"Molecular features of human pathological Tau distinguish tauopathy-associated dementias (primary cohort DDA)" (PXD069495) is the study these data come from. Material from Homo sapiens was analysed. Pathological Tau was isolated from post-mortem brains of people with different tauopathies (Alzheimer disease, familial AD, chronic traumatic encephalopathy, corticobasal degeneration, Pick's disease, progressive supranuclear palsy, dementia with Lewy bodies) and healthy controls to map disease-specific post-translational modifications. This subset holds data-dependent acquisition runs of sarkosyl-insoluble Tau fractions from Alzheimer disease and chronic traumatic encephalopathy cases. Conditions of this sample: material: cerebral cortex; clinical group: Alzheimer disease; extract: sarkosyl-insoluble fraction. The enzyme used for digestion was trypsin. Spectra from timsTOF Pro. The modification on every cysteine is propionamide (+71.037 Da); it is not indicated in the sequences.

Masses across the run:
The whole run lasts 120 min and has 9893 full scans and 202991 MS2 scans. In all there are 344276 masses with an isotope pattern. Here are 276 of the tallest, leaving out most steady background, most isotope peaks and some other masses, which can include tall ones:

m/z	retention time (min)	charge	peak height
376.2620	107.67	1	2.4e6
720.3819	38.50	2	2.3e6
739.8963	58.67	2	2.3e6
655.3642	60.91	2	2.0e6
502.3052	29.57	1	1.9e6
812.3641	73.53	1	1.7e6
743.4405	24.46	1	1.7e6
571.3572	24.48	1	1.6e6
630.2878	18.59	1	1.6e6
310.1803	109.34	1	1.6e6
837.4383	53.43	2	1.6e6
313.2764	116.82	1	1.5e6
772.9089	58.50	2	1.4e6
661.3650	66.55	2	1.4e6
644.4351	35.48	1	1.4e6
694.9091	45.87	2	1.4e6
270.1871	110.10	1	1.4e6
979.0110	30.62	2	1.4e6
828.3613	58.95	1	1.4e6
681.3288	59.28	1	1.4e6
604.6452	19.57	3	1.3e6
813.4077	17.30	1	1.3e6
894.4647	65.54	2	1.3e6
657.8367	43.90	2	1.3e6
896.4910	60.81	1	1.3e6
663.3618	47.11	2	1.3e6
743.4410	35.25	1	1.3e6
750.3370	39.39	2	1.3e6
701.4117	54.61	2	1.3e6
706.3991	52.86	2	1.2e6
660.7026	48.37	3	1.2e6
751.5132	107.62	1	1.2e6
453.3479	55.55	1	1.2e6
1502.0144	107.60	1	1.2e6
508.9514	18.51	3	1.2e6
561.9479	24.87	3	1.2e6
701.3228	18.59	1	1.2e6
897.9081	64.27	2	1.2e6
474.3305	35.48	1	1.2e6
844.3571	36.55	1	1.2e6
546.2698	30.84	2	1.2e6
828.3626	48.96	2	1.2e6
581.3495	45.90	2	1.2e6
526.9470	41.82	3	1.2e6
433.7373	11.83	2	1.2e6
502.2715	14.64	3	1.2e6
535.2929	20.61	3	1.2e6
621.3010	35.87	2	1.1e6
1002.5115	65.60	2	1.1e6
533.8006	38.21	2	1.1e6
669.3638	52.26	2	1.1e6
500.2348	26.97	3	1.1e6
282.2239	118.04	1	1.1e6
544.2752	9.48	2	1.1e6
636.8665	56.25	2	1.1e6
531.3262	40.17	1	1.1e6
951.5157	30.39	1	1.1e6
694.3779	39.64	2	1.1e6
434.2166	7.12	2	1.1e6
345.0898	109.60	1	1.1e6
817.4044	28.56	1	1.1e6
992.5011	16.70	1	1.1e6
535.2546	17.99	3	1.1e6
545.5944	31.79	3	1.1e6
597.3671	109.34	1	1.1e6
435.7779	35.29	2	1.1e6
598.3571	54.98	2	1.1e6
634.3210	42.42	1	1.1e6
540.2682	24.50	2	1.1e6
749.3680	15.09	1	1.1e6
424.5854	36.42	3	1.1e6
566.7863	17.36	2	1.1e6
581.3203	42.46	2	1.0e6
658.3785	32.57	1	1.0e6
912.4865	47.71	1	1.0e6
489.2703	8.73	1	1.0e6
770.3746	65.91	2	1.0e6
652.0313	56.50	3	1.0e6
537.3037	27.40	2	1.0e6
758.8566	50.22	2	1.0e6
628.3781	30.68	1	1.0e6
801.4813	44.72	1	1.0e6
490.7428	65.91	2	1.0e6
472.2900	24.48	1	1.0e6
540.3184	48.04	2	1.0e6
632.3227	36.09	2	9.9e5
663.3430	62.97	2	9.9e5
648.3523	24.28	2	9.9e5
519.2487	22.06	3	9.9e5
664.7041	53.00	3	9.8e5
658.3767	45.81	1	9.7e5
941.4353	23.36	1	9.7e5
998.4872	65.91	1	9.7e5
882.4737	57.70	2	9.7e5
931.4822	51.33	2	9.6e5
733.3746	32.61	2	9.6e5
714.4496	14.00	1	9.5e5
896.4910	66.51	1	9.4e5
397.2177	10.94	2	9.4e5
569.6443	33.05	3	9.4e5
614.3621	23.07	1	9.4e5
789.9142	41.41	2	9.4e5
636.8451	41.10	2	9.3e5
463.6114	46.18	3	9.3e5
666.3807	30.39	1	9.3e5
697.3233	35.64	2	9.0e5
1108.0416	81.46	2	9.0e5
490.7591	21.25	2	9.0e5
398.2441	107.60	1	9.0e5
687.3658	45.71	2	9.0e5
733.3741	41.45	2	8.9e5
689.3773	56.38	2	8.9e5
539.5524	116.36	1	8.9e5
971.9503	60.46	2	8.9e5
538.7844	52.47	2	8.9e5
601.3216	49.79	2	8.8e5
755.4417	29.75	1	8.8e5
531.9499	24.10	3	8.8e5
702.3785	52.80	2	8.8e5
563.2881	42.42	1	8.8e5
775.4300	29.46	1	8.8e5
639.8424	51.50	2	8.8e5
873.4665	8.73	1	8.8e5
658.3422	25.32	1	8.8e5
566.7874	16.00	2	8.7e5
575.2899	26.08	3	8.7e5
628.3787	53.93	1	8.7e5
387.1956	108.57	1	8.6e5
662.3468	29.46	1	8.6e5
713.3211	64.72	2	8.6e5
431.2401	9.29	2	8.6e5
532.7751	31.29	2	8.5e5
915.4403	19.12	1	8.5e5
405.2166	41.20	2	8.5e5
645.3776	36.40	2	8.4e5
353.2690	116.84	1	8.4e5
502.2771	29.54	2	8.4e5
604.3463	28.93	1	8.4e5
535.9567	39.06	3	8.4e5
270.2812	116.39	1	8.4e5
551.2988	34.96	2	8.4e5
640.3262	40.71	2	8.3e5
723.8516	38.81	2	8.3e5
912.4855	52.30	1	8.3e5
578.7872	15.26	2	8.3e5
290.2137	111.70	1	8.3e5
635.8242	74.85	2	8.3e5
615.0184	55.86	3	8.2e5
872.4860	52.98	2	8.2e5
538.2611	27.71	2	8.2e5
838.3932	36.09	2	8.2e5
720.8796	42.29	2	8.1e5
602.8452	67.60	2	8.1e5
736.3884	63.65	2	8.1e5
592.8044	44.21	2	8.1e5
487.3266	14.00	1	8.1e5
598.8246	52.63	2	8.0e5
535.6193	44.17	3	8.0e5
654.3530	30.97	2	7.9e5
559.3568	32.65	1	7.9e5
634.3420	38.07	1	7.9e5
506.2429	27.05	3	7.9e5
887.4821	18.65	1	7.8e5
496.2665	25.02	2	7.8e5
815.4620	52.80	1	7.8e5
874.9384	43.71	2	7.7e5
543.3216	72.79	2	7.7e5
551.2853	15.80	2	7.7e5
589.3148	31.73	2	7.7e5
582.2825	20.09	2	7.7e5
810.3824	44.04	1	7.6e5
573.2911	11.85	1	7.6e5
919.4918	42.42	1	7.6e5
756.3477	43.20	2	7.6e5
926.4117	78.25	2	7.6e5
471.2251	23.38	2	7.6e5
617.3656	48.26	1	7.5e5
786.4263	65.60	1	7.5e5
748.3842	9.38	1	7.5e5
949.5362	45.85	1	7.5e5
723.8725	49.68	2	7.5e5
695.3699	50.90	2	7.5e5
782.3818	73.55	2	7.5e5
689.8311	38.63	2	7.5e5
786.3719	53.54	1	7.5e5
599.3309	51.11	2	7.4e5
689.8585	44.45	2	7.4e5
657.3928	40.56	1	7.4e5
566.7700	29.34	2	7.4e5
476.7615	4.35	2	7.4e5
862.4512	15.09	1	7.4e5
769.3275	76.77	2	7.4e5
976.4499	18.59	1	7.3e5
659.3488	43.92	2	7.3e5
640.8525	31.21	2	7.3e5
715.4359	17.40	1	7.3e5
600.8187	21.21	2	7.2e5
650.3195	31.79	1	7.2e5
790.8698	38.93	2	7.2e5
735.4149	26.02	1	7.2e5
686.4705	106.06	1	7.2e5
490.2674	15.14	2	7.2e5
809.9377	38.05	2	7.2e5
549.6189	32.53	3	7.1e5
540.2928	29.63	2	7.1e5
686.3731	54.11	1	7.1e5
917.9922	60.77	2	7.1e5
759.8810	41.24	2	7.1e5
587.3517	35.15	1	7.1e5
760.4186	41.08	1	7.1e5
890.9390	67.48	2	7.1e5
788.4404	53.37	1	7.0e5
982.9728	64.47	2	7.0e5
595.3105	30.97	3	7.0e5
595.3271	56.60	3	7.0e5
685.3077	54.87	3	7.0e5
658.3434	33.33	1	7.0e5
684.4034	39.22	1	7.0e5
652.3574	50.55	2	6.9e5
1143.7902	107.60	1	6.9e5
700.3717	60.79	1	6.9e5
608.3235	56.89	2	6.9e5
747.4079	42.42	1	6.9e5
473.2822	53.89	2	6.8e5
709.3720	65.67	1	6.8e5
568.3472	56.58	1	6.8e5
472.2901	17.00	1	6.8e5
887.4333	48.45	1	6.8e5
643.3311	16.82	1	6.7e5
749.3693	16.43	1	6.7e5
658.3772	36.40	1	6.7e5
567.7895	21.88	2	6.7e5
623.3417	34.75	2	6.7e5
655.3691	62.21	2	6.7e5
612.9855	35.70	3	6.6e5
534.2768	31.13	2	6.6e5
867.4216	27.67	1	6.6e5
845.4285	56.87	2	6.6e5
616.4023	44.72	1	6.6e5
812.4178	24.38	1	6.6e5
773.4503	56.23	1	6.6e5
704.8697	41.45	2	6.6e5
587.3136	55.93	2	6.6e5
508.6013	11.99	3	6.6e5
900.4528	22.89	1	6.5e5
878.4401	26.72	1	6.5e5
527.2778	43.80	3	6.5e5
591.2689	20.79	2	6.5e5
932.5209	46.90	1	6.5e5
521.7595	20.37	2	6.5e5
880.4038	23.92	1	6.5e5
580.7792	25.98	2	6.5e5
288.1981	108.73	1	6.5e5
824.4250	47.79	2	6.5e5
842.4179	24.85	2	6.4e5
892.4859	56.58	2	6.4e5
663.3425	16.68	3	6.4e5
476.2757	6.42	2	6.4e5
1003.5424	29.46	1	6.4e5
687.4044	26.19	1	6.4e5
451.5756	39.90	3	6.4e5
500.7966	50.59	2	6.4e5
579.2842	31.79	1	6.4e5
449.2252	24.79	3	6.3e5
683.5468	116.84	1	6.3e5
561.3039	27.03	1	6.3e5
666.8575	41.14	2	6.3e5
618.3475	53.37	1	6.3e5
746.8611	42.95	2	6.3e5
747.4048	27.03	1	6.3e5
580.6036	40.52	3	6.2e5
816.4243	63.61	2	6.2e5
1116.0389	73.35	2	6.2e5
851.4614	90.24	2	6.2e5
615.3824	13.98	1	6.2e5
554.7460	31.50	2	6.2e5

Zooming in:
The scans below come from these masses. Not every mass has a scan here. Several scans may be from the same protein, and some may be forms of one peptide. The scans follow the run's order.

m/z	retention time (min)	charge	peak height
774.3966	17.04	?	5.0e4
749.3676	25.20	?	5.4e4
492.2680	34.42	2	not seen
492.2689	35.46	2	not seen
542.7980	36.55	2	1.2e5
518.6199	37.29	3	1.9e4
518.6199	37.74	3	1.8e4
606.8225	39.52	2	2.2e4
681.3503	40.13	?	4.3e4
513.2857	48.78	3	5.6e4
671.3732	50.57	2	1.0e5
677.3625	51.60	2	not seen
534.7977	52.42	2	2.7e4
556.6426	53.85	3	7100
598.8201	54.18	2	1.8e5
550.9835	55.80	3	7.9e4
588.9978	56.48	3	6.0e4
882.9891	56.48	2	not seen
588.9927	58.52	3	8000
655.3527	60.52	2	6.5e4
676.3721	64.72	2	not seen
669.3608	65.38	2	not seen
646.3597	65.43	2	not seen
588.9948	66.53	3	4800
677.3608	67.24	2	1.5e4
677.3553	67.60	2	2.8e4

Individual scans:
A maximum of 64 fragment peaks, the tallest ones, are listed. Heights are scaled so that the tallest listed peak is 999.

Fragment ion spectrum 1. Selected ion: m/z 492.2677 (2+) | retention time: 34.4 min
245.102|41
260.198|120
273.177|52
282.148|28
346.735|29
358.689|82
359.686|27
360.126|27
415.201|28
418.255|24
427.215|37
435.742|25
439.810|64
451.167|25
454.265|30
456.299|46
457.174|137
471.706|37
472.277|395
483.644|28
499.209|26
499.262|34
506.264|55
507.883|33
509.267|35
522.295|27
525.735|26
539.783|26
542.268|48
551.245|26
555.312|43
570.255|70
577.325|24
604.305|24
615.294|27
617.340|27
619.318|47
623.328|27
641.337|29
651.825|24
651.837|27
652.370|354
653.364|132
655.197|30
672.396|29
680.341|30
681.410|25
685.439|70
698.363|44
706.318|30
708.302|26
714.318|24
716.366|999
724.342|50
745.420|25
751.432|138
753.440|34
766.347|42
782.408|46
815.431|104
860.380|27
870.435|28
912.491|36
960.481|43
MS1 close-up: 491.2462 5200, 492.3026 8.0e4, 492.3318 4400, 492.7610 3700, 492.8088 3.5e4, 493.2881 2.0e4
Candidates:
* APVPM[Oxidation]PDLK, secure
Protein: Microtubule-associated protein tau (MAPT, P10636)
Assigned peaks:
716.366  y6
472.277  y4
652.370  y6-CH4SO
457.174  int PM[Oxidation]PD
260.198  y2
815.431  y7
358.689  y6++
724.342  b7
619.318  y5
698.363  y6-H2O
912.491  y8
454.265  y4-H2O
706.318  b7-H2O
360.126  int M[Oxidation]PD

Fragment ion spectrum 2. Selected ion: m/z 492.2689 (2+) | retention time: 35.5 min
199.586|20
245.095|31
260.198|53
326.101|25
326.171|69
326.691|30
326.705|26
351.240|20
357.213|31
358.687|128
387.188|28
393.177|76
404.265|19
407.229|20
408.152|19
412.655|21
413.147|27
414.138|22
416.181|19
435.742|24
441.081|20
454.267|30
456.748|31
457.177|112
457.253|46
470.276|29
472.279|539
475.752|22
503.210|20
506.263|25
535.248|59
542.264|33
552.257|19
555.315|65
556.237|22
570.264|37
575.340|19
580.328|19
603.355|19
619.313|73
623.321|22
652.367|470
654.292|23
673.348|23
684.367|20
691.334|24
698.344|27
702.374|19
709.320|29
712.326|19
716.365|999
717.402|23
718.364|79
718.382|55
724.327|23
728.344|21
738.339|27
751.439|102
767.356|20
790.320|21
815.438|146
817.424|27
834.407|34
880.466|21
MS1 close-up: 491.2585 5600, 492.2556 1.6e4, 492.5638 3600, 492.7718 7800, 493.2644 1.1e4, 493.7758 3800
Same precursor as scan 1. Recurring here: that scan's y2, y4, y5, y6, y6++ and y7.
Candidates:
* APVPM[Oxidation]PDLK, secure
Protein: Microtubule-associated protein tau (MAPT, P10636)
Assigned peaks:
716.365  y6
472.279  y4
652.367  y6-CH4SO
815.438  y7
358.687  y6++
457.177  int PM[Oxidation]PD
751.439  y7-CH4SO
619.313  y5
326.171  int PDL
555.315  y5-CH4SO
260.198  y2
570.264  int PM[Oxidation]PDL
245.095  int PM[Oxidation]
456.748  y8++
357.213  y3-H2O
454.267  y4-H2O
326.691  y6-CH4SO++

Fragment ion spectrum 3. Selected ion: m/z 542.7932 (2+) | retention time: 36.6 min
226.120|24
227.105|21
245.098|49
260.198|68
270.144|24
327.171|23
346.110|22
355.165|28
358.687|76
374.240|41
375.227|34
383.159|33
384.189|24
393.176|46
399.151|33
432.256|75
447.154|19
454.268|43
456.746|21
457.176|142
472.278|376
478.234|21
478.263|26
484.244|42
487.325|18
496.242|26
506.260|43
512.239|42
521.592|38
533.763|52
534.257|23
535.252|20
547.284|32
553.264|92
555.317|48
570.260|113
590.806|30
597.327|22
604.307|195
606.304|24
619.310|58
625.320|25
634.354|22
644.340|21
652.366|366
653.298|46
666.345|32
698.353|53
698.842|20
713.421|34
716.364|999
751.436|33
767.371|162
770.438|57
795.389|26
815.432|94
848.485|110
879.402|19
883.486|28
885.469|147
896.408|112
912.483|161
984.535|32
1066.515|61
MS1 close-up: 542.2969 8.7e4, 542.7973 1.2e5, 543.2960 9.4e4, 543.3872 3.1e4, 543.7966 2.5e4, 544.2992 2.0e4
Relative to scan 2, this peptide measures about 101.05 Da heavier. Shared peaks include scan 2's y2, y4, y5, y6, y6++, y7 and y8++.
Candidates:
* TAPVPM[Oxidation]PDLK, secure
Protein: Microtubule-associated protein tau (MAPT, P10636)
Assigned peaks:
716.364  y6
472.278  y4
652.366  y6-CH4SO
912.483  y8
457.176  int PM[Oxidation]PD
570.260  int PM[Oxidation]PDL
848.485  y8-CH4SO
815.432  y7
358.687  y6++
260.198  y2
619.310  y5
698.353  y6-H2O
555.317  y5-CH4SO
653.298  int PVPM[Oxidation]PD
454.268  y4-H2O
375.227  y3
751.436  y7-CH4SO
270.144  b3
456.746  y8++

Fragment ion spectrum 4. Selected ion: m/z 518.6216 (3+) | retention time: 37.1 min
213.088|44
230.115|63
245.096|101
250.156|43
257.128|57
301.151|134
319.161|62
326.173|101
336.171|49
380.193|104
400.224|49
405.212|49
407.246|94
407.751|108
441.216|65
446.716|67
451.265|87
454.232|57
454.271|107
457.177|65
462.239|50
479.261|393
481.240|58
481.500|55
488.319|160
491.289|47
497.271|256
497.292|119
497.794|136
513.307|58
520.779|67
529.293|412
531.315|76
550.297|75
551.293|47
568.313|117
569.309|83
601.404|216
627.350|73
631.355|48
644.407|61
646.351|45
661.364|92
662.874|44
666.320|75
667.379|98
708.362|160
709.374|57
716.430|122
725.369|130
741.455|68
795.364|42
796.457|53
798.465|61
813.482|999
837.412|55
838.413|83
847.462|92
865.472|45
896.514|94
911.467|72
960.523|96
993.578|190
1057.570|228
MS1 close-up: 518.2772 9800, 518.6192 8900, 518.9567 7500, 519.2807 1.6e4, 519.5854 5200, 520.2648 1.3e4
Candidates:
* QTAPVPM[Oxidation]PDLKNVK, probable
Protein: Microtubule-associated protein tau (MAPT, P10636)
Assigned peaks:
813.482  y7
529.293  y9++
479.261  b5-H2O
497.271  b5
1057.570  y9
601.404  y5
993.578  y9-CH4SO
488.319  y4
497.794  y9-CH4SO++ isotope
301.151  b3
716.430  y6
497.292  y9-CH4SO++
568.313  int PDLKN
380.193  b4-H2O
326.173  int PDL
245.096  int PM[Oxidation]
667.379  int PDLKNV
960.523  y8
407.246  y7++
838.413  b8
627.350  y11++
520.779  y9-NH3++
441.216  int PVPM[Oxidation]
457.177  int PM[Oxidation]PD
230.115  b2
796.457  y7-NH3
662.874  y12++
213.088  b2-NH3

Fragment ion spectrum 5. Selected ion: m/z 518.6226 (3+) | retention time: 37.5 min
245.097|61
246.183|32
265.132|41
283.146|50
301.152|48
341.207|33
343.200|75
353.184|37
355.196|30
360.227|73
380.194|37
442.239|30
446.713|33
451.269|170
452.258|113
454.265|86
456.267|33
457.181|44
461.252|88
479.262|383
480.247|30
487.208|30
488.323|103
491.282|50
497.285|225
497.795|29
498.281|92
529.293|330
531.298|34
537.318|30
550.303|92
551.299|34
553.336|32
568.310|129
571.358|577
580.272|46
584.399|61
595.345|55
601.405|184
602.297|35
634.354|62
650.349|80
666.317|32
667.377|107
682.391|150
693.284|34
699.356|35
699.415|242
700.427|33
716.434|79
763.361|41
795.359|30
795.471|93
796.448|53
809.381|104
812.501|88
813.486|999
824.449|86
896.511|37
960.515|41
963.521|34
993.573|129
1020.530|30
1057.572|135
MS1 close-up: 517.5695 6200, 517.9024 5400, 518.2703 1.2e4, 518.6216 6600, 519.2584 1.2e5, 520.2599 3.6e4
The same precursor as scan 4 and at about the same time. The peaks in common include that scan's b3, y4, y5, y6, y7, y8, y9 and y9++.
Candidates:
* QTAPVPM[Oxidation]PDLKNVK, probable
Protein: Microtubule-associated protein tau (MAPT, P10636)
Assigned peaks:
813.486  y7
479.262  b5-H2O
529.293  y9++
699.415  y6-NH3
497.285  parent-CH4SO+++
601.405  y5
1057.572  y9
568.310  int PDLKN
993.573  y9-CH4SO
667.377  int PDLKNV
488.323  y4
795.471  y7-H2O
454.265  int PDLK
716.434  y6
343.200  y3-NH3
360.227  y3
245.097  int PM[Oxidation]
283.146  b3-H2O
301.152  b3
457.181  int PM[Oxidation]PD
960.515  y8
380.194  b4-H2O
246.183  y2
480.247  b5-NH3

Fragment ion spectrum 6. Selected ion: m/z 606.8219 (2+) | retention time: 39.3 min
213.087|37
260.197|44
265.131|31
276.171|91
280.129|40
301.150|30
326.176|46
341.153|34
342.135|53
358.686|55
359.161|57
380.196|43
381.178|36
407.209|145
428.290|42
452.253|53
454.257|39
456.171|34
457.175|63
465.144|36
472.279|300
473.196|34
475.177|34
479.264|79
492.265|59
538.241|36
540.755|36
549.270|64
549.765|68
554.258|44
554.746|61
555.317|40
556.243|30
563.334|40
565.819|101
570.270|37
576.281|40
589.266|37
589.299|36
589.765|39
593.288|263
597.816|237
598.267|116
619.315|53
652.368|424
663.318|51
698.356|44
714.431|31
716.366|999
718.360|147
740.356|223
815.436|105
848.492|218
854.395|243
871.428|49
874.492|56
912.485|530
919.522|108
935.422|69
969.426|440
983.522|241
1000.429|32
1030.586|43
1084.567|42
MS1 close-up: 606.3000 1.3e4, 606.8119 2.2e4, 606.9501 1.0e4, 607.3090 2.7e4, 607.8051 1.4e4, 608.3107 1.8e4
Relative to scan 3, this peptide measures about 128.06 Da heavier. Shared peaks include that scan's y2, y4, y5, y6, y6++, y7 and y8.
Candidates:
* QTAPVPM[Oxidation]PDLK, probable
Protein: Microtubule-associated protein tau (MAPT, P10636)
Assigned peaks:
716.366  y6
912.485  y8
652.368  y6-CH4SO
472.279  y4
983.522  y9
597.816  parent-H2O++
848.492  y8-CH4SO
919.522  y9-CH4SO
815.436  y7
479.264  b5-H2O
935.422  b9-H2O
457.175  int PM[Oxidation]PD
492.265  y9++
358.686  y6++
619.315  y5
698.356  y6-H2O
260.197  y2
380.196  b4-H2O
1084.567  y10
555.317  y5-CH4SO
213.087  b2-NH3
381.178  b4-NH3
301.150  b3

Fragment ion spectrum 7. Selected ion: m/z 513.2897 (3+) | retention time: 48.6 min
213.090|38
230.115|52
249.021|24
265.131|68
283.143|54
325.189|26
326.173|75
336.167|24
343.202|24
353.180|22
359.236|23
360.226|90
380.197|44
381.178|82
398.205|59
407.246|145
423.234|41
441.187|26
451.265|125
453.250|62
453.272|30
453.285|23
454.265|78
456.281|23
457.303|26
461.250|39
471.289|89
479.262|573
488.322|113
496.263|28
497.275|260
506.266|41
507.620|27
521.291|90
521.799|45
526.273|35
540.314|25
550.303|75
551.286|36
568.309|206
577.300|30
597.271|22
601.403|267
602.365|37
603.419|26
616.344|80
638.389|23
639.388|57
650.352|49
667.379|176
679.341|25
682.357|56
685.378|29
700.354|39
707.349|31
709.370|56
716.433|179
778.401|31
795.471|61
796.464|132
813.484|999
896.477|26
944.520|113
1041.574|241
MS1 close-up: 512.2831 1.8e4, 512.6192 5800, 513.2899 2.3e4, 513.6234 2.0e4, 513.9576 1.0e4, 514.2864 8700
Compared with scan 4, this peptide measures about 16.00 Da lighter. Recurring here: scan 4's b2, b5, y4, y5, y6, y7 and y7++. Shifted by that mass, divided by the ion's charge: scan 4's y8 to 944.520, y9 to 1041.574, y9++ to 521.291.
Candidates:
* QTAPVPMPDLKNVK, secure
Protein: Microtubule-associated protein tau (MAPT, P10636)
Assigned peaks:
813.484  y7
479.262  b5-H2O
601.403  y5
497.275  b5
1041.574  y9
568.309  int PDLKN
716.433  y6
667.379  int PDLKNV
407.246  y7++
796.464  y7-NH3
944.520  y8
488.322  y4
521.291  y9++
360.226  y3
471.289  y4-NH3
381.178  b4-NH3
454.265  int PDLK
326.173  int PDL
795.471  y7-H2O
398.205  b4
682.357  int PMPDLK
283.143  b3-H2O
230.115  b2
380.197  b4-H2O
213.090  b2-NH3
707.349  b7-H2O
577.300  b6-NH3
343.202  y3-NH3

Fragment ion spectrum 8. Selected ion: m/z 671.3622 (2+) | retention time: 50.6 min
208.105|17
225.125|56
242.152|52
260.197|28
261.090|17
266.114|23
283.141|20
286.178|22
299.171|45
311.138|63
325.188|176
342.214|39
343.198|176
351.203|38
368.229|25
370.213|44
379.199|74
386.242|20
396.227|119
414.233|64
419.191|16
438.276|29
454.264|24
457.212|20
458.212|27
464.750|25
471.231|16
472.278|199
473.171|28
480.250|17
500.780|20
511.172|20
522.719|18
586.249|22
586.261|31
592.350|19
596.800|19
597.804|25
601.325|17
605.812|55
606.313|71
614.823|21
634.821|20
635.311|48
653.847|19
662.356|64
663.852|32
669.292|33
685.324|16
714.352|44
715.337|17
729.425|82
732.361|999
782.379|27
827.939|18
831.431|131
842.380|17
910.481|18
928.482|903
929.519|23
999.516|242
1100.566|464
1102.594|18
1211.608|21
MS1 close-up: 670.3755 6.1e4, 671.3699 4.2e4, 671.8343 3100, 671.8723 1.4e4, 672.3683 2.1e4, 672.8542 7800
Candidates:
* LQTAPVPM[Dioxidation]PDLK, probable
Protein: Microtubule-associated protein tau (MAPT, P10636)
Assigned peaks:
732.361  y6
928.482  y8
1100.566  y10
999.516  y9
472.278  y4
343.198  b3
325.188  b3-H2O
831.431  y7
396.227  b4-H2O
606.313  y11-H2O++ isotope
414.233  b4
662.356  parent-H2O++
225.125  b2-NH3
605.812  y11-H2O++
242.152  b2
635.311  y5
714.352  y6-H2O
669.292  int PVPM[Dioxidation]PD
473.171  int PM[Dioxidation]PD
260.197  y2
464.750  y8++
454.264  y4-H2O
1211.608  y11-NH3
614.823  y11++
386.242  a4
457.212  int PVPM[Dioxidation]
592.350  b6-H2O
910.481  y8-H2O
261.090  int PM[Dioxidation]
715.337  y6-NH3

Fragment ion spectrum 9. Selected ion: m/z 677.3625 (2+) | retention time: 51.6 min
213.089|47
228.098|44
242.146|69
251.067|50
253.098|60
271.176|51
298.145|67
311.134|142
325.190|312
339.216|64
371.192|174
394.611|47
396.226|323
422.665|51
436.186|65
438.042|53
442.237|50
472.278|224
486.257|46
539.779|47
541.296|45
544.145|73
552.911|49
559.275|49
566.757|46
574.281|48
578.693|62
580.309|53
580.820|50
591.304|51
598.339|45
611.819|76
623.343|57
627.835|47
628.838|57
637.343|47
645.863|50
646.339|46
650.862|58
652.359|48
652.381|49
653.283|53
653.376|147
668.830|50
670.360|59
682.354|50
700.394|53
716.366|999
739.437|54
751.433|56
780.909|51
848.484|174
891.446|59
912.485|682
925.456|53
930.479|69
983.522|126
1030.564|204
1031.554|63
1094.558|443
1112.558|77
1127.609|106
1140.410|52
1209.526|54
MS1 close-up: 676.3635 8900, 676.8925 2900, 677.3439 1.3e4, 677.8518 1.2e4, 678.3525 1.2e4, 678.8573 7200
Candidates:
* LQT[Formyl]APVPM[Oxidation]PDLK, outside chance
* [Formyl]-LQTAPVPM[Oxidation]PDLK, outside chance
* LQT[Formyl]APVP[Oxidation]MPDLK, outside chance
Positional isomers that this scan does not fully resolve.
Protein: Microtubule-associated protein tau (MAPT, P10636), if the peptide is right
Assigned peaks for the first candidate:
716.366  y6
912.485  y8
1094.558  y10-H2O
472.278  y4
848.484  y8-CH4SO
371.192  b3
983.522  y9
1112.558  y10
611.819  y11-H2O++
242.146  b2
751.433  y7-CH4SO
442.237  b4
213.089  int PD

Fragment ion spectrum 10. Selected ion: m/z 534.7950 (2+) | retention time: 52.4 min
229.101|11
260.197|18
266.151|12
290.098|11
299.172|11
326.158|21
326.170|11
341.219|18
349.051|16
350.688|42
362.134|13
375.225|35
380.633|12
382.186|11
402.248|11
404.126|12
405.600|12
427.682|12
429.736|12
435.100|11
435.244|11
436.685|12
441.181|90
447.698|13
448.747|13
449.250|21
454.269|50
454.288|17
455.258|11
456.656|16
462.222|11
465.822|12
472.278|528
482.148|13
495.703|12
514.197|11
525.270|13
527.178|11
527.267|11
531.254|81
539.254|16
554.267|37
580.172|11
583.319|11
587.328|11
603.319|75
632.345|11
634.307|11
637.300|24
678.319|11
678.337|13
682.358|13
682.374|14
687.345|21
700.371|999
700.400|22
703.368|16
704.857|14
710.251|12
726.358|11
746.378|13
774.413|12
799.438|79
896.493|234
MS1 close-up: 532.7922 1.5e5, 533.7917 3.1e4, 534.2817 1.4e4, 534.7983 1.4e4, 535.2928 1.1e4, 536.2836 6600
Relative to scan 3, the neutral mass is about 16.00 Da lighter. Recurring here: scan 3's y2, y3 and y4. Shifted by that mass, divided by the ion's charge: that scan's y5 to 603.319, y6 to 700.371, y6++ to 350.688, y7 to 799.438, y8 to 896.493.
Candidates:
* TAPVPMPDLK, secure
Protein: Microtubule-associated protein tau (MAPT, P10636)
Assigned peaks:
700.371  y6
472.278  y4
896.493  y8
441.181  int PMPD
799.438  y7
603.319  y5
454.269  y4-H2O
350.688  y6++
554.267  int PMPDL
375.225  y3
637.300  int PVPMPD
260.197  y2
448.747  y8++
682.358  y6-H2O
326.170  int PDL
229.101  int PM

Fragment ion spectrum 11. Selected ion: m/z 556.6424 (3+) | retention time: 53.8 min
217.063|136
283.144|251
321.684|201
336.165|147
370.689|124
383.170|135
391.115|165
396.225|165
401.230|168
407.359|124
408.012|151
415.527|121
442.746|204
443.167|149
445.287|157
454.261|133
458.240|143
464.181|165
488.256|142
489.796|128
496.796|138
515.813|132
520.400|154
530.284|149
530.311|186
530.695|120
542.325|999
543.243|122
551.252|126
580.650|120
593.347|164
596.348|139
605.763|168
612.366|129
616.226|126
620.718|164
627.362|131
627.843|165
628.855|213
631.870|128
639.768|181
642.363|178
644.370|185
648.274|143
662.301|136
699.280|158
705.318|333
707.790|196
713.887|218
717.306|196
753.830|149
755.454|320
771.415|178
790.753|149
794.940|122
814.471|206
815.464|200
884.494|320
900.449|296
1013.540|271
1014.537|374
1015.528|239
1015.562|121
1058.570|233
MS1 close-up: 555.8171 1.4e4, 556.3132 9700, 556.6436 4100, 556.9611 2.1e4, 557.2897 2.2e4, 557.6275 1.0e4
Candidates:
* LQTAPVPM[Oxidation]PDLKN[Deamidated]VK, outside chance
Protein: Microtubule-associated protein tau (MAPT, P10636), if the peptide is right
Assigned peaks:
1058.570  y9
713.887  y13++
814.471  y7
396.225  b4-H2O
627.843  y11++

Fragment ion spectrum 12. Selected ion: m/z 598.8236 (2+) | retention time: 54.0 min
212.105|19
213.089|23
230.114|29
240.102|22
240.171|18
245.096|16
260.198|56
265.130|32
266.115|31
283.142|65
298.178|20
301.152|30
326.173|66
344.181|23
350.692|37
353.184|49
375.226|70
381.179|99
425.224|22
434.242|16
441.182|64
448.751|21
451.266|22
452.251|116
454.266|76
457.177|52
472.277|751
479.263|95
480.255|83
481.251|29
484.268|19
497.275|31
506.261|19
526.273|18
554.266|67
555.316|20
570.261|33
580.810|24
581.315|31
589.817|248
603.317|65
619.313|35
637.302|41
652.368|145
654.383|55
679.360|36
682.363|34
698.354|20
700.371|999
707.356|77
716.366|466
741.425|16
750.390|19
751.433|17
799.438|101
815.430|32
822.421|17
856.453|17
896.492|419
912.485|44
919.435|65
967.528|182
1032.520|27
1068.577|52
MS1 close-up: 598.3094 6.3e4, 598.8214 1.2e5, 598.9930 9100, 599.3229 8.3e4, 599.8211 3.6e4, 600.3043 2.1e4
Relative to scan 6, this peptide measures about 16.00 Da lighter. Shared peaks include scan 6's b3, y2 and y4. Shifted by that mass, divided by the ion's charge: that scan's y5 to 603.317, y6 to 700.371, y6++ to 350.692, y7 to 799.438, y8 to 896.492.
Candidates:
* QTAPVPMPDLK, secure
Protein: Microtubule-associated protein tau (MAPT, P10636)
Assigned peaks:
700.371  y6
472.277  y4
896.492  y8
589.817  parent-H2O++
967.528  y9
799.438  y7
381.179  b4-NH3
479.263  b5-H2O
707.356  b7-H2O
454.266  y4-H2O
375.226  y3
554.266  int PMPDL
326.173  int PDL
919.435  b9-H2O
283.142  b3-H2O
603.317  y5
441.182  int PMPD
260.198  y2
1068.577  y10
637.302  int PVPMPD
350.692  y6++
682.363  y6-H2O
497.275  b5
301.152  b3
230.114  b2
1032.520  b10-H2O
213.089  b2-NH3
425.224  int PVPM
448.751  y8++
212.105  b2-H2O
484.268  y9++
526.273  y10-NH3++
822.421  b8

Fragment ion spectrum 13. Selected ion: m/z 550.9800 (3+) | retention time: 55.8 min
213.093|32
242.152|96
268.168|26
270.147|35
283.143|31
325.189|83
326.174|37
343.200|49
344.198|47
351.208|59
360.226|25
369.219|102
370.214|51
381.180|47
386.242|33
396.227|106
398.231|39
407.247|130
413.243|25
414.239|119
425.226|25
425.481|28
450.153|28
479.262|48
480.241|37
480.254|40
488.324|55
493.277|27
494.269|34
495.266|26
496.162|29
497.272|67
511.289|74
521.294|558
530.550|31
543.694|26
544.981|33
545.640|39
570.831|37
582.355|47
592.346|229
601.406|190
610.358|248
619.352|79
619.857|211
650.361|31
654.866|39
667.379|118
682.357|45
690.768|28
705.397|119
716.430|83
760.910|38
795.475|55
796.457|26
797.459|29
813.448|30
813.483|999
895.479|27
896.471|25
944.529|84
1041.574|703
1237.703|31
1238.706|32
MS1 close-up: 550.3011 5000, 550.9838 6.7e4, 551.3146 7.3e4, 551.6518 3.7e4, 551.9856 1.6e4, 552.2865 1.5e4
Relative to scan 7, the neutral mass is about 113.07 Da heavier. The peaks in common include scan 7's y4, y5, y6, y7, y7++, y8, y9 and y9++. Moved by the same mass: scan 7's b4 to 511.289 (b5 here), b5 to 610.358 (b6 here).
Candidates:
* LQTAPVPMPDLKNVK, secure
Protein: Microtubule-associated protein tau (MAPT, P10636)
Assigned peaks:
813.483  y7
1041.574  y9
521.294  y9++
610.358  b6
592.346  b6-H2O
601.406  y5
407.247  y7++
414.239  b4
705.397  y13++
667.379  int PDLKNV
396.227  b4-H2O
242.152  b2
944.529  y8
325.189  b3-H2O
716.430  y6
619.352  y11++
511.289  b5
795.475  y7-H2O
488.324  y4
343.200  b3
654.866  y12++
760.910  y14-NH3++
570.831  y10++
326.174  b3-NH3
270.147  int TAP
494.269  b5-NH3
544.981  parent-H2O+++
386.242  a4
1238.706  y11 isotope
1237.703  y11
493.277  b5-H2O
796.457  y7-NH3
268.168  int APV
360.226  y3
425.226  int PVPM

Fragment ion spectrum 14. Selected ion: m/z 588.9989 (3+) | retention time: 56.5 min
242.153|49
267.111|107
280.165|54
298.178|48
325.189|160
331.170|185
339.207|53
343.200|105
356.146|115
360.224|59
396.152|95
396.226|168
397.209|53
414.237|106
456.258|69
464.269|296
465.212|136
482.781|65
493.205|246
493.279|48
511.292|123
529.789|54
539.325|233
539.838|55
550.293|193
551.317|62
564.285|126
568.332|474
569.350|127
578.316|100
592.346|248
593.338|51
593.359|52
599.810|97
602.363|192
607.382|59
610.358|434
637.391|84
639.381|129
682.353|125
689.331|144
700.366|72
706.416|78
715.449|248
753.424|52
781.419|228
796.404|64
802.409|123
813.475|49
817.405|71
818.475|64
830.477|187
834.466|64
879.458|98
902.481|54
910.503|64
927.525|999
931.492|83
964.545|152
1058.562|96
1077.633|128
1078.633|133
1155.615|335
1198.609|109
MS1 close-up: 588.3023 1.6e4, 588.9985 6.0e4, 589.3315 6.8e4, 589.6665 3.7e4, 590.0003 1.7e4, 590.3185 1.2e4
Against scan 13, this peptide measures about 114.06 Da heavier. The peaks in common include that scan's b2, b3, b4, b5, b6 and y3. Shifted by that mass, divided by the ion's charge: scan 13's y5 to 715.449, y6 to 830.477, y7 to 927.525, y7++ to 464.269, y8 to 1058.562.
Candidates:
* LQTAPVPMPDLK[GG]NVK, probable
Protein: Microtubule-associated protein tau (MAPT, P10636)
Assigned peaks:
927.525  y7
610.358  b6
1155.615  y9
464.269  y7++
592.346  b6-H2O
715.449  y5
781.419  int PDLK[GG]NV
602.363  y4
830.477  y6
396.226  b4-H2O
325.189  b3-H2O
682.353  int PDLK[GG]N
511.292  b5
414.237  b4
343.200  b3
578.316  y9++
1058.562  y8
456.258  int K[GG]NV
910.503  y7-NH3
796.404  int PMPDLK[GG]
360.224  y3
529.789  y8++
397.209  b4-NH3
753.424  y13-H2O++
593.338  b6-NH3
242.153  b2
493.279  b5-H2O

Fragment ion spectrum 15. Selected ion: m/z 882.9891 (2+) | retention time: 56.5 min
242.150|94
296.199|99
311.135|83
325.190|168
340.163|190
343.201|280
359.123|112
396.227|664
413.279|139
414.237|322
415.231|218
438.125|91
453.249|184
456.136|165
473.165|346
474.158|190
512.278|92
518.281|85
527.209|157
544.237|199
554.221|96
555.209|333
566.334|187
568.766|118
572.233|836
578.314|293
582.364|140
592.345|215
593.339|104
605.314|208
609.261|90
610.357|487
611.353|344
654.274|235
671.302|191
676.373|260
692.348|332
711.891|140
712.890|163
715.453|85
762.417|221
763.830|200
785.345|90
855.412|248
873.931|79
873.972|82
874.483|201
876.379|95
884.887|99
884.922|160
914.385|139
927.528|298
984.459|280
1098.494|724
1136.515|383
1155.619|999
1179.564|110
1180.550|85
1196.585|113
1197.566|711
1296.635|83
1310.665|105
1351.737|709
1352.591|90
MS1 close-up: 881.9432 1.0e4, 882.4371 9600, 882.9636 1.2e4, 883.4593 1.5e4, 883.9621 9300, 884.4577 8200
Candidates:
* LQTAPVPMPDLK[GG]NVK, outside chance
Protein: Microtubule-associated protein tau (MAPT, P10636), if the peptide is right
Assigned peaks:
1155.619  y9
1351.737  y11
396.227  b4-H2O
610.357  b6
414.237  b4
927.528  y7
578.314  y9++
343.201  b3
676.373  y11++
762.417  y13++
592.345  b6-H2O
874.483  parent-NH3++
325.190  b3-H2O
711.891  y12++
582.364  a6
593.339  b6-NH3
242.150  b2
715.453  y5
873.972  parent-H2O++

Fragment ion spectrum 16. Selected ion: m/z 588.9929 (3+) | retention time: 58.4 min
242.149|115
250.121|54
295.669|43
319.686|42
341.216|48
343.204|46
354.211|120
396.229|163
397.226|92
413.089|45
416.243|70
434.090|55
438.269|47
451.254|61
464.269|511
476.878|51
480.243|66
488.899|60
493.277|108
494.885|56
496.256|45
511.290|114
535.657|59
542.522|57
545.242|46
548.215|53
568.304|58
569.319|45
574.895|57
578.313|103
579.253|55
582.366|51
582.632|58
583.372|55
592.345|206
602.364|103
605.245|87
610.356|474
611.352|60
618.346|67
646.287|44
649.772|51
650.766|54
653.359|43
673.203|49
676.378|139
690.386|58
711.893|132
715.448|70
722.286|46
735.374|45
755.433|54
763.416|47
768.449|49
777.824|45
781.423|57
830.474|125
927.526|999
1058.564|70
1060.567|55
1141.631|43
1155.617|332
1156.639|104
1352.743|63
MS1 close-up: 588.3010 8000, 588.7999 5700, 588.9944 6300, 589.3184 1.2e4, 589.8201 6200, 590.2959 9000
Relative to scan 13, the neutral mass is about 114.04 Da heavier. The peaks in common include scan 13's b2, b3, b5 and b6. Shifted by that mass, divided by the ion's charge: scan 13's y4 to 602.364, y5 to 715.448, y6 to 830.474, y7 to 927.526, y7++ to 464.269.
Candidates:
* LQTAPVPMPDLK[Glutaryl]NVK, favoured
* LQTAPVPMPDLKNVK[Glutaryl], outside chance
Positional isomers that this scan does not fully resolve.
Protein: Microtubule-associated protein tau (MAPT, P10636)
Assigned peaks for the first candidate:
927.526  y7
464.269  y7++
610.356  b6
1155.617  y9
592.345  b6-H2O
396.229  b4-H2O
676.378  y11++
711.893  y12++
830.474  y6
242.149  b2
511.290  b5
493.277  b5-H2O
578.313  y9++
602.364  y4
715.448  y5
1058.564  y8
690.386  b7-NH3
568.304  int PDLK[Glutaryl]
582.366  a6
343.204  b3

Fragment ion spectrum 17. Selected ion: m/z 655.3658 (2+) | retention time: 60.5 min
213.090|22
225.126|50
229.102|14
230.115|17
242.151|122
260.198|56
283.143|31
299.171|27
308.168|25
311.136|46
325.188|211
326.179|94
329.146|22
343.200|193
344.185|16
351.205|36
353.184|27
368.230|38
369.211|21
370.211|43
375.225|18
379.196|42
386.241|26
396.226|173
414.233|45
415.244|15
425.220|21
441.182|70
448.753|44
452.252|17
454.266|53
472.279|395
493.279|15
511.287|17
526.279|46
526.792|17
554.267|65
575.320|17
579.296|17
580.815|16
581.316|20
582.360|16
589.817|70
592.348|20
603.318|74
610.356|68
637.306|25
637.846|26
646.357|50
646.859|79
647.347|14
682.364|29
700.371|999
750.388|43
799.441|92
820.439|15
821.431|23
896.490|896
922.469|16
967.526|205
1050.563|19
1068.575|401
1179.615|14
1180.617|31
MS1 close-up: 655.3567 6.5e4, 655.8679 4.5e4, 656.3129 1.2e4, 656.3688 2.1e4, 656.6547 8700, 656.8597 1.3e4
Against scan 8, this peptide measures about 31.99 Da lighter. Shared peaks include that scan's b2, b3, b4, y2 and y4. Moved by the same mass, divided by the ion's charge: scan 8's y5 to 603.318, y6 to 700.371, y7 to 799.441, y8 to 896.490, y8++ to 448.753.
Candidates:
* LQTAPVPMPDLK, secure
Protein: Microtubule-associated protein tau (MAPT, P10636)
Assigned peaks:
700.371  y6
896.490  y8
1068.575  y10
472.279  y4
325.188  b3-H2O
967.526  y9
343.200  b3
396.226  b4-H2O
242.151  b2
799.441  y7
646.859  parent-NH3++
603.318  y5
589.817  y11-H2O++
441.182  int PMPD
610.356  b6
554.267  int PMPDL
260.198  y2
454.266  y4-H2O
646.357  parent-H2O++
225.126  b2-NH3
526.279  y10-NH3++
414.233  b4
448.753  y8++
682.364  y6-H2O
386.241  a4
637.306  int PVPMPD
821.431  b8-NH3
369.211  int TAPV
425.220  int PVPM
592.348  b6-H2O
1050.563  y10-H2O
375.225  y3
230.115  int QT
511.287  b5
582.360  a6
820.439  b8-H2O
493.279  b5-H2O
229.102  int PM
1179.615  y11-NH3

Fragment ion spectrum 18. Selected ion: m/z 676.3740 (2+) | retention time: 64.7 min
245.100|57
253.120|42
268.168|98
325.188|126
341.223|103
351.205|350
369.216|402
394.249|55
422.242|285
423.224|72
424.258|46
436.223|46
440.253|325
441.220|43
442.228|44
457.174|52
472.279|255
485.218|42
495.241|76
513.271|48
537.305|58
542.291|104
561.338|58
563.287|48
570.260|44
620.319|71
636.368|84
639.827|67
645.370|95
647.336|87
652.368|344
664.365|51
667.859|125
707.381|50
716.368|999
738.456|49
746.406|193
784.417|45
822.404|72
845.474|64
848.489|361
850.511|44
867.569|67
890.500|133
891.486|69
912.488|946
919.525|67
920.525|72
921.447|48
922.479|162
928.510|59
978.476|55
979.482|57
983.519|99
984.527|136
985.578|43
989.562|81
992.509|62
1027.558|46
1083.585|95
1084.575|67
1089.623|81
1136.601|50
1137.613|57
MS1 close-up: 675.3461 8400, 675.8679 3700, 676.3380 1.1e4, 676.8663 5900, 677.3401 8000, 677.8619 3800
Against scan 6, the neutral mass is about 139.10 Da heavier. Shared peaks include scan 6's y4, y6, y8, y9 and y10. Moved by the same mass: scan 6's b3 to 440.253 (b4 here).
Candidates:
* [Delta:H(2)C(2)]-LQTAPVPM[Oxidation]PDLK, favoured
* [Delta:H(2)C(2)]-LQTAPVP[Oxidation]MPDLK, outside chance
Positional isomers that this scan does not fully resolve.
Protein: Microtubule-associated protein tau (MAPT, P10636)
Assigned peaks for the first candidate:
716.368  y6
912.488  y8
369.216  b3
848.489  y8-CH4SO
351.205  b3-H2O
652.368  y6-CH4SO
440.253  b4
422.242  b4-H2O
472.279  y4
667.859  parent-NH3++
341.223  a3
983.519  y9
268.168  b2
636.368  b6
423.224  b4-NH3
920.525  y9-CH4SO isotope
919.525  y9-CH4SO
1084.575  y10
537.305  b5
457.174  int PM[Oxidation]PD
570.260  int PM[Oxidation]PDL
441.220  int PVPM[Oxidation]

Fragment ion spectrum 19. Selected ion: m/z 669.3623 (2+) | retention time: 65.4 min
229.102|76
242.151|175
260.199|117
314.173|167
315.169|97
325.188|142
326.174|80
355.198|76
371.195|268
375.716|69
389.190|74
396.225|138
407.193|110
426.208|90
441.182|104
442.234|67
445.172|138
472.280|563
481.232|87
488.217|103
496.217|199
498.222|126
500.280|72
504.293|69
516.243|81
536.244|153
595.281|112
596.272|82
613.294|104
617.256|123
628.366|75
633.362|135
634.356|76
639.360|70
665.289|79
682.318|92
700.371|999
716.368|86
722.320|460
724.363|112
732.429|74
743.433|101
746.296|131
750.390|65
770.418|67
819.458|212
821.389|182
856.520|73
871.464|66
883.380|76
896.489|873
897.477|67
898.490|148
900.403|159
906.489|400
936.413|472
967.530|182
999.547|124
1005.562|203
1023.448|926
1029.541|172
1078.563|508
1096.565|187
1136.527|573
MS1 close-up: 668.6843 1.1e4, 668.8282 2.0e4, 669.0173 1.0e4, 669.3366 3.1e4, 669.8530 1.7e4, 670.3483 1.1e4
Relative to scan 17, this peptide measures about 27.99 Da heavier. The peaks in common include that scan's b2, y2, y4, y6, y8 and y9. Shifted by that mass: scan 17's b3 to 371.195, b4 to 442.234, y10 to 1096.565.
Candidates:
* LQT[Formyl]APVPMPDLK, probable
Protein: Microtubule-associated protein tau (MAPT, P10636)
Assigned peaks:
700.371  y6
896.489  y8
472.280  y4
1078.563  y10-H2O
371.195  b3
1096.565  y10
967.530  y9
242.151  b2
260.199  y2
441.182  int PMPD
326.174  int PDL
442.234  b4

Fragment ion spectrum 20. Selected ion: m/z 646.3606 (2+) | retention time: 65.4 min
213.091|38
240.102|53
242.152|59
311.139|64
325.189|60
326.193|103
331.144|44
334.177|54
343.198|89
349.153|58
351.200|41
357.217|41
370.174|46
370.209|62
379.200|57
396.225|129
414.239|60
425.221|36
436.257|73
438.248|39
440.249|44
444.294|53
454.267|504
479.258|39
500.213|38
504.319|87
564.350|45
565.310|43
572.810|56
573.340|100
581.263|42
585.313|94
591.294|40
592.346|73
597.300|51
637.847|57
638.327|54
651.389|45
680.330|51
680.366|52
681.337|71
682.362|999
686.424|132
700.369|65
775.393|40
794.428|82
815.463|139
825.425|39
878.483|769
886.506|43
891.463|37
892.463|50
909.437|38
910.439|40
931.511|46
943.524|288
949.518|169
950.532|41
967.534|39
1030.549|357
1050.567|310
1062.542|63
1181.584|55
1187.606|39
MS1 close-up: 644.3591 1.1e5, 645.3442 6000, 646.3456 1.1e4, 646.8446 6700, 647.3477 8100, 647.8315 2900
Compared with scan 17, this peptide measures about 18.01 Da lighter. The peaks in common include that scan's b2, b3 and b4. Moved by the same mass: that scan's y3 to 357.217, y4 to 454.267, y5 to 585.313, y6 to 682.362, y8 to 878.483.
Candidates:
* LQTAPVPMPD[Dehydrated]LK, probable
Protein: Microtubule-associated protein tau (MAPT, P10636)
Assigned peaks:
682.362  y6
878.483  y8
454.267  y4
1050.567  y10
949.518  y9
396.225  b4-H2O
585.313  y5
343.198  b3
592.346  b6-H2O
436.257  y4-H2O
414.239  b4
325.189  b3-H2O
242.152  b2
637.847  parent-NH3++
931.511  y9-H2O
357.217  y3
425.221  int PVPM

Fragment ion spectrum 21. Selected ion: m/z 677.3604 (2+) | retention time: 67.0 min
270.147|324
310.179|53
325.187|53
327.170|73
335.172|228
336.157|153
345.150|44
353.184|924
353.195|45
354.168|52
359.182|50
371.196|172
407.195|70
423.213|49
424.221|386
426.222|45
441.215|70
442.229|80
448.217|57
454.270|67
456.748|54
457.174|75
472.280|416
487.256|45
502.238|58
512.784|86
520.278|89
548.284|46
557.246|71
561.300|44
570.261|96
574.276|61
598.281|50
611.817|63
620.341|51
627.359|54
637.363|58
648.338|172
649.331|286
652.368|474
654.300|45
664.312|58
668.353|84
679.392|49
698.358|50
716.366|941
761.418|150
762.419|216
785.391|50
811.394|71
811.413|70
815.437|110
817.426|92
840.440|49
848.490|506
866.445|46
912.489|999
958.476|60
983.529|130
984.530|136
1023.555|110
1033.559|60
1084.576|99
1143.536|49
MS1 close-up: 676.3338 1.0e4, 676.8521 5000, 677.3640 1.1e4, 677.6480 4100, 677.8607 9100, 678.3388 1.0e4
Compared with scan 19, this peptide measures about 16.00 Da heavier. The peaks in common include that scan's b3, b4 and y4. Shifted by that mass: that scan's y6 to 716.366, y8 to 912.489, y9 to 983.529.
Candidates:
* [Formyl]-LQTAPVPM[Oxidation]PDLK, favoured
* [Formyl]-LQTAPVP[Oxidation]MPDLK, outside chance
Positional isomers that this scan does not fully resolve.
Protein: Microtubule-associated protein tau (MAPT, P10636)
Assigned peaks for the first candidate:
912.489  y8
716.366  y6
353.184  b3-H2O
848.490  y8-CH4SO
652.368  y6-CH4SO
472.280  y4
424.221  b4-H2O
270.147  b2
371.196  b3
984.530  y9 isotope
983.529  y9
815.437  y7
1084.576  y10
570.261  int PM[Oxidation]PDL
668.353  parent-H2O++
442.229  b4
457.174  int PM[Oxidation]PD
454.270  y4-H2O
456.748  y8++
354.168  b3-NH3
620.341  b6-H2O
698.358  y6-H2O

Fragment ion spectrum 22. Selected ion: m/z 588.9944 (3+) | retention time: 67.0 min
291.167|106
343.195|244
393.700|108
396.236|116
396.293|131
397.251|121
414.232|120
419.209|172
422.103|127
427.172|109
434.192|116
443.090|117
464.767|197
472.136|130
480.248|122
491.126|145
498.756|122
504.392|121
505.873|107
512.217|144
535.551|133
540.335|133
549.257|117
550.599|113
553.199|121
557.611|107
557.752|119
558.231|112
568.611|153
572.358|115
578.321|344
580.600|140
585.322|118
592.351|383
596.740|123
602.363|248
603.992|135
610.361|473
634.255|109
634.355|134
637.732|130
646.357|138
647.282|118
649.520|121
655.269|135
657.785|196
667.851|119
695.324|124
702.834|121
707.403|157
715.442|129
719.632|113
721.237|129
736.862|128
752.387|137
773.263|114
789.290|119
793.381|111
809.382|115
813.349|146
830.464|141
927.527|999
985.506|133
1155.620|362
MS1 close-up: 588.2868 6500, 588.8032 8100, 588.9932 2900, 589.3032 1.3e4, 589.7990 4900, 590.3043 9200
Same precursor as scan 14, but 11 min later. Shared peaks include scan 14's b4, b6, y4, y5, y6, y7, y9 and y9++.
Candidates:
* LQTAPVPMPDLK[GG]NVK, probable
* LQTAPVPMPDLKNVK[GG], outside chance
Positional isomers that this scan does not fully resolve.
Protein: Microtubule-associated protein tau (MAPT, P10636)
Assigned peaks for the first candidate:
927.527  y7
610.361  b6
592.351  b6-H2O
1155.620  y9
578.321  y9++
602.363  y4
343.195  b3
707.403  b7
830.464  y6
715.442  y5
414.232  b4
667.851  y11-NH3++

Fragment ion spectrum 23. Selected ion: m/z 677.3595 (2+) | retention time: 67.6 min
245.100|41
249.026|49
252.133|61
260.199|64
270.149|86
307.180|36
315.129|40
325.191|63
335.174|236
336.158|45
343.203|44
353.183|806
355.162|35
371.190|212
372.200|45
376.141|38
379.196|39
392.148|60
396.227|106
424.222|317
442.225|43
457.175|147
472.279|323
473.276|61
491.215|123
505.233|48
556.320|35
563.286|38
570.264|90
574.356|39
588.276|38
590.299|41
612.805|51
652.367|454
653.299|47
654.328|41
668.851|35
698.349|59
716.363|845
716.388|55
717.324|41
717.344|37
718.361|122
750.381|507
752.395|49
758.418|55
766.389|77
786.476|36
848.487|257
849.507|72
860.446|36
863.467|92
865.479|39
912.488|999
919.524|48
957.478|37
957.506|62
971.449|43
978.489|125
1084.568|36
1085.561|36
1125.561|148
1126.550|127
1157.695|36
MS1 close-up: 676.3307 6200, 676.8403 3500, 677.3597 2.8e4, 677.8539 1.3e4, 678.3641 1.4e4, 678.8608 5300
Relative to scan 19, the neutral mass is about 15.99 Da heavier. Shared peaks include scan 19's b3, b4, y2 and y4. Shifted by that mass: scan 19's y6 to 716.363, y8 to 912.488.
Candidates:
* [Formyl]-LQTAPVPM[Oxidation]PDLK, favoured
* [Formyl]-LQTAPVP[Oxidation]MPDLK, outside chance
Positional isomers that this scan does not fully resolve.
Protein: Microtubule-associated protein tau (MAPT, P10636)
Assigned peaks for the first candidate:
912.488  y8
716.363  y6
353.183  b3-H2O
652.367  y6-CH4SO
472.279  y4
424.222  b4-H2O
848.487  y8-CH4SO
371.190  b3
457.175  int PM[Oxidation]PD
270.149  b2
260.199  y2
252.133  b2-H2O
698.349  y6-H2O
919.524  y9-CH4SO
653.299  int PVPM[Oxidation]PD
343.203  a3
442.225  b4
1084.568  y10
668.851  parent-NH3++

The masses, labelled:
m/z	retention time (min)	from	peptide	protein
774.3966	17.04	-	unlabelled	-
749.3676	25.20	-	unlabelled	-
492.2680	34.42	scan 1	APVPM[Oxidation]PDLK	MAPT
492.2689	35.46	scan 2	APVPM[Oxidation]PDLK	MAPT
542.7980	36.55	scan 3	TAPVPM[Oxidation]PDLK	MAPT
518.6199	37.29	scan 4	QTAPVPM[Oxidation]PDLKNVK	MAPT
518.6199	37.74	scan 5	QTAPVPM[Oxidation]PDLKNVK	MAPT
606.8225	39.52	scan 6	QTAPVPM[Oxidation]PDLK	MAPT
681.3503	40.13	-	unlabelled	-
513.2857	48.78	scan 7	QTAPVPMPDLKNVK	MAPT
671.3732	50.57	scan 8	LQTAPVPM[Dioxidation]PDLK	MAPT
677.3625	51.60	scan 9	LQT[Formyl]APVPM[Oxidation]PDLK (only a guess)	MAPT, if the peptide is right
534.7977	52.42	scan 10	TAPVPMPDLK	MAPT
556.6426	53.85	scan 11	LQTAPVPM[Oxidation]PDLKN[Deamidated]VK (only a guess)	MAPT, if the peptide is right
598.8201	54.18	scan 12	QTAPVPMPDLK	MAPT
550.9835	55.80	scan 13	LQTAPVPMPDLKNVK	MAPT
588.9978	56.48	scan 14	LQTAPVPMPDLK[GG]NVK	MAPT
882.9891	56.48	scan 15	LQTAPVPMPDLK[GG]NVK (only a guess)	MAPT, if the peptide is right
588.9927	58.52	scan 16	LQTAPVPMPDLK[Glutaryl]NVK (site uncertain)	MAPT
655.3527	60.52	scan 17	LQTAPVPMPDLK	MAPT
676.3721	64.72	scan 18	[Delta:H(2)C(2)]-LQTAPVPM[Oxidation]PDLK (site uncertain)	MAPT
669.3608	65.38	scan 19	LQT[Formyl]APVPMPDLK	MAPT
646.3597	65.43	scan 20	LQTAPVPMPD[Dehydrated]LK	MAPT
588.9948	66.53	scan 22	LQTAPVPMPDLK[GG]NVK (site uncertain)	MAPT
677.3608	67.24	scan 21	[Formyl]-LQTAPVPM[Oxidation]PDLK (site uncertain)	MAPT
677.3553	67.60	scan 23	[Formyl]-LQTAPVPM[Oxidation]PDLK (site uncertain)	MAPT

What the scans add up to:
- Scans 1, 2, 3, 4, 5, 6, 7, 8, 10, 12, 13, 14, 16, 17, 18, 19, 20, 21, 22 and 23: 6 peptides of Microtubule-associated protein tau (MAPT, P10636). These scans cover residues 560-574 of its 758 residues. Scans 9, 11 and 15 may belong here too.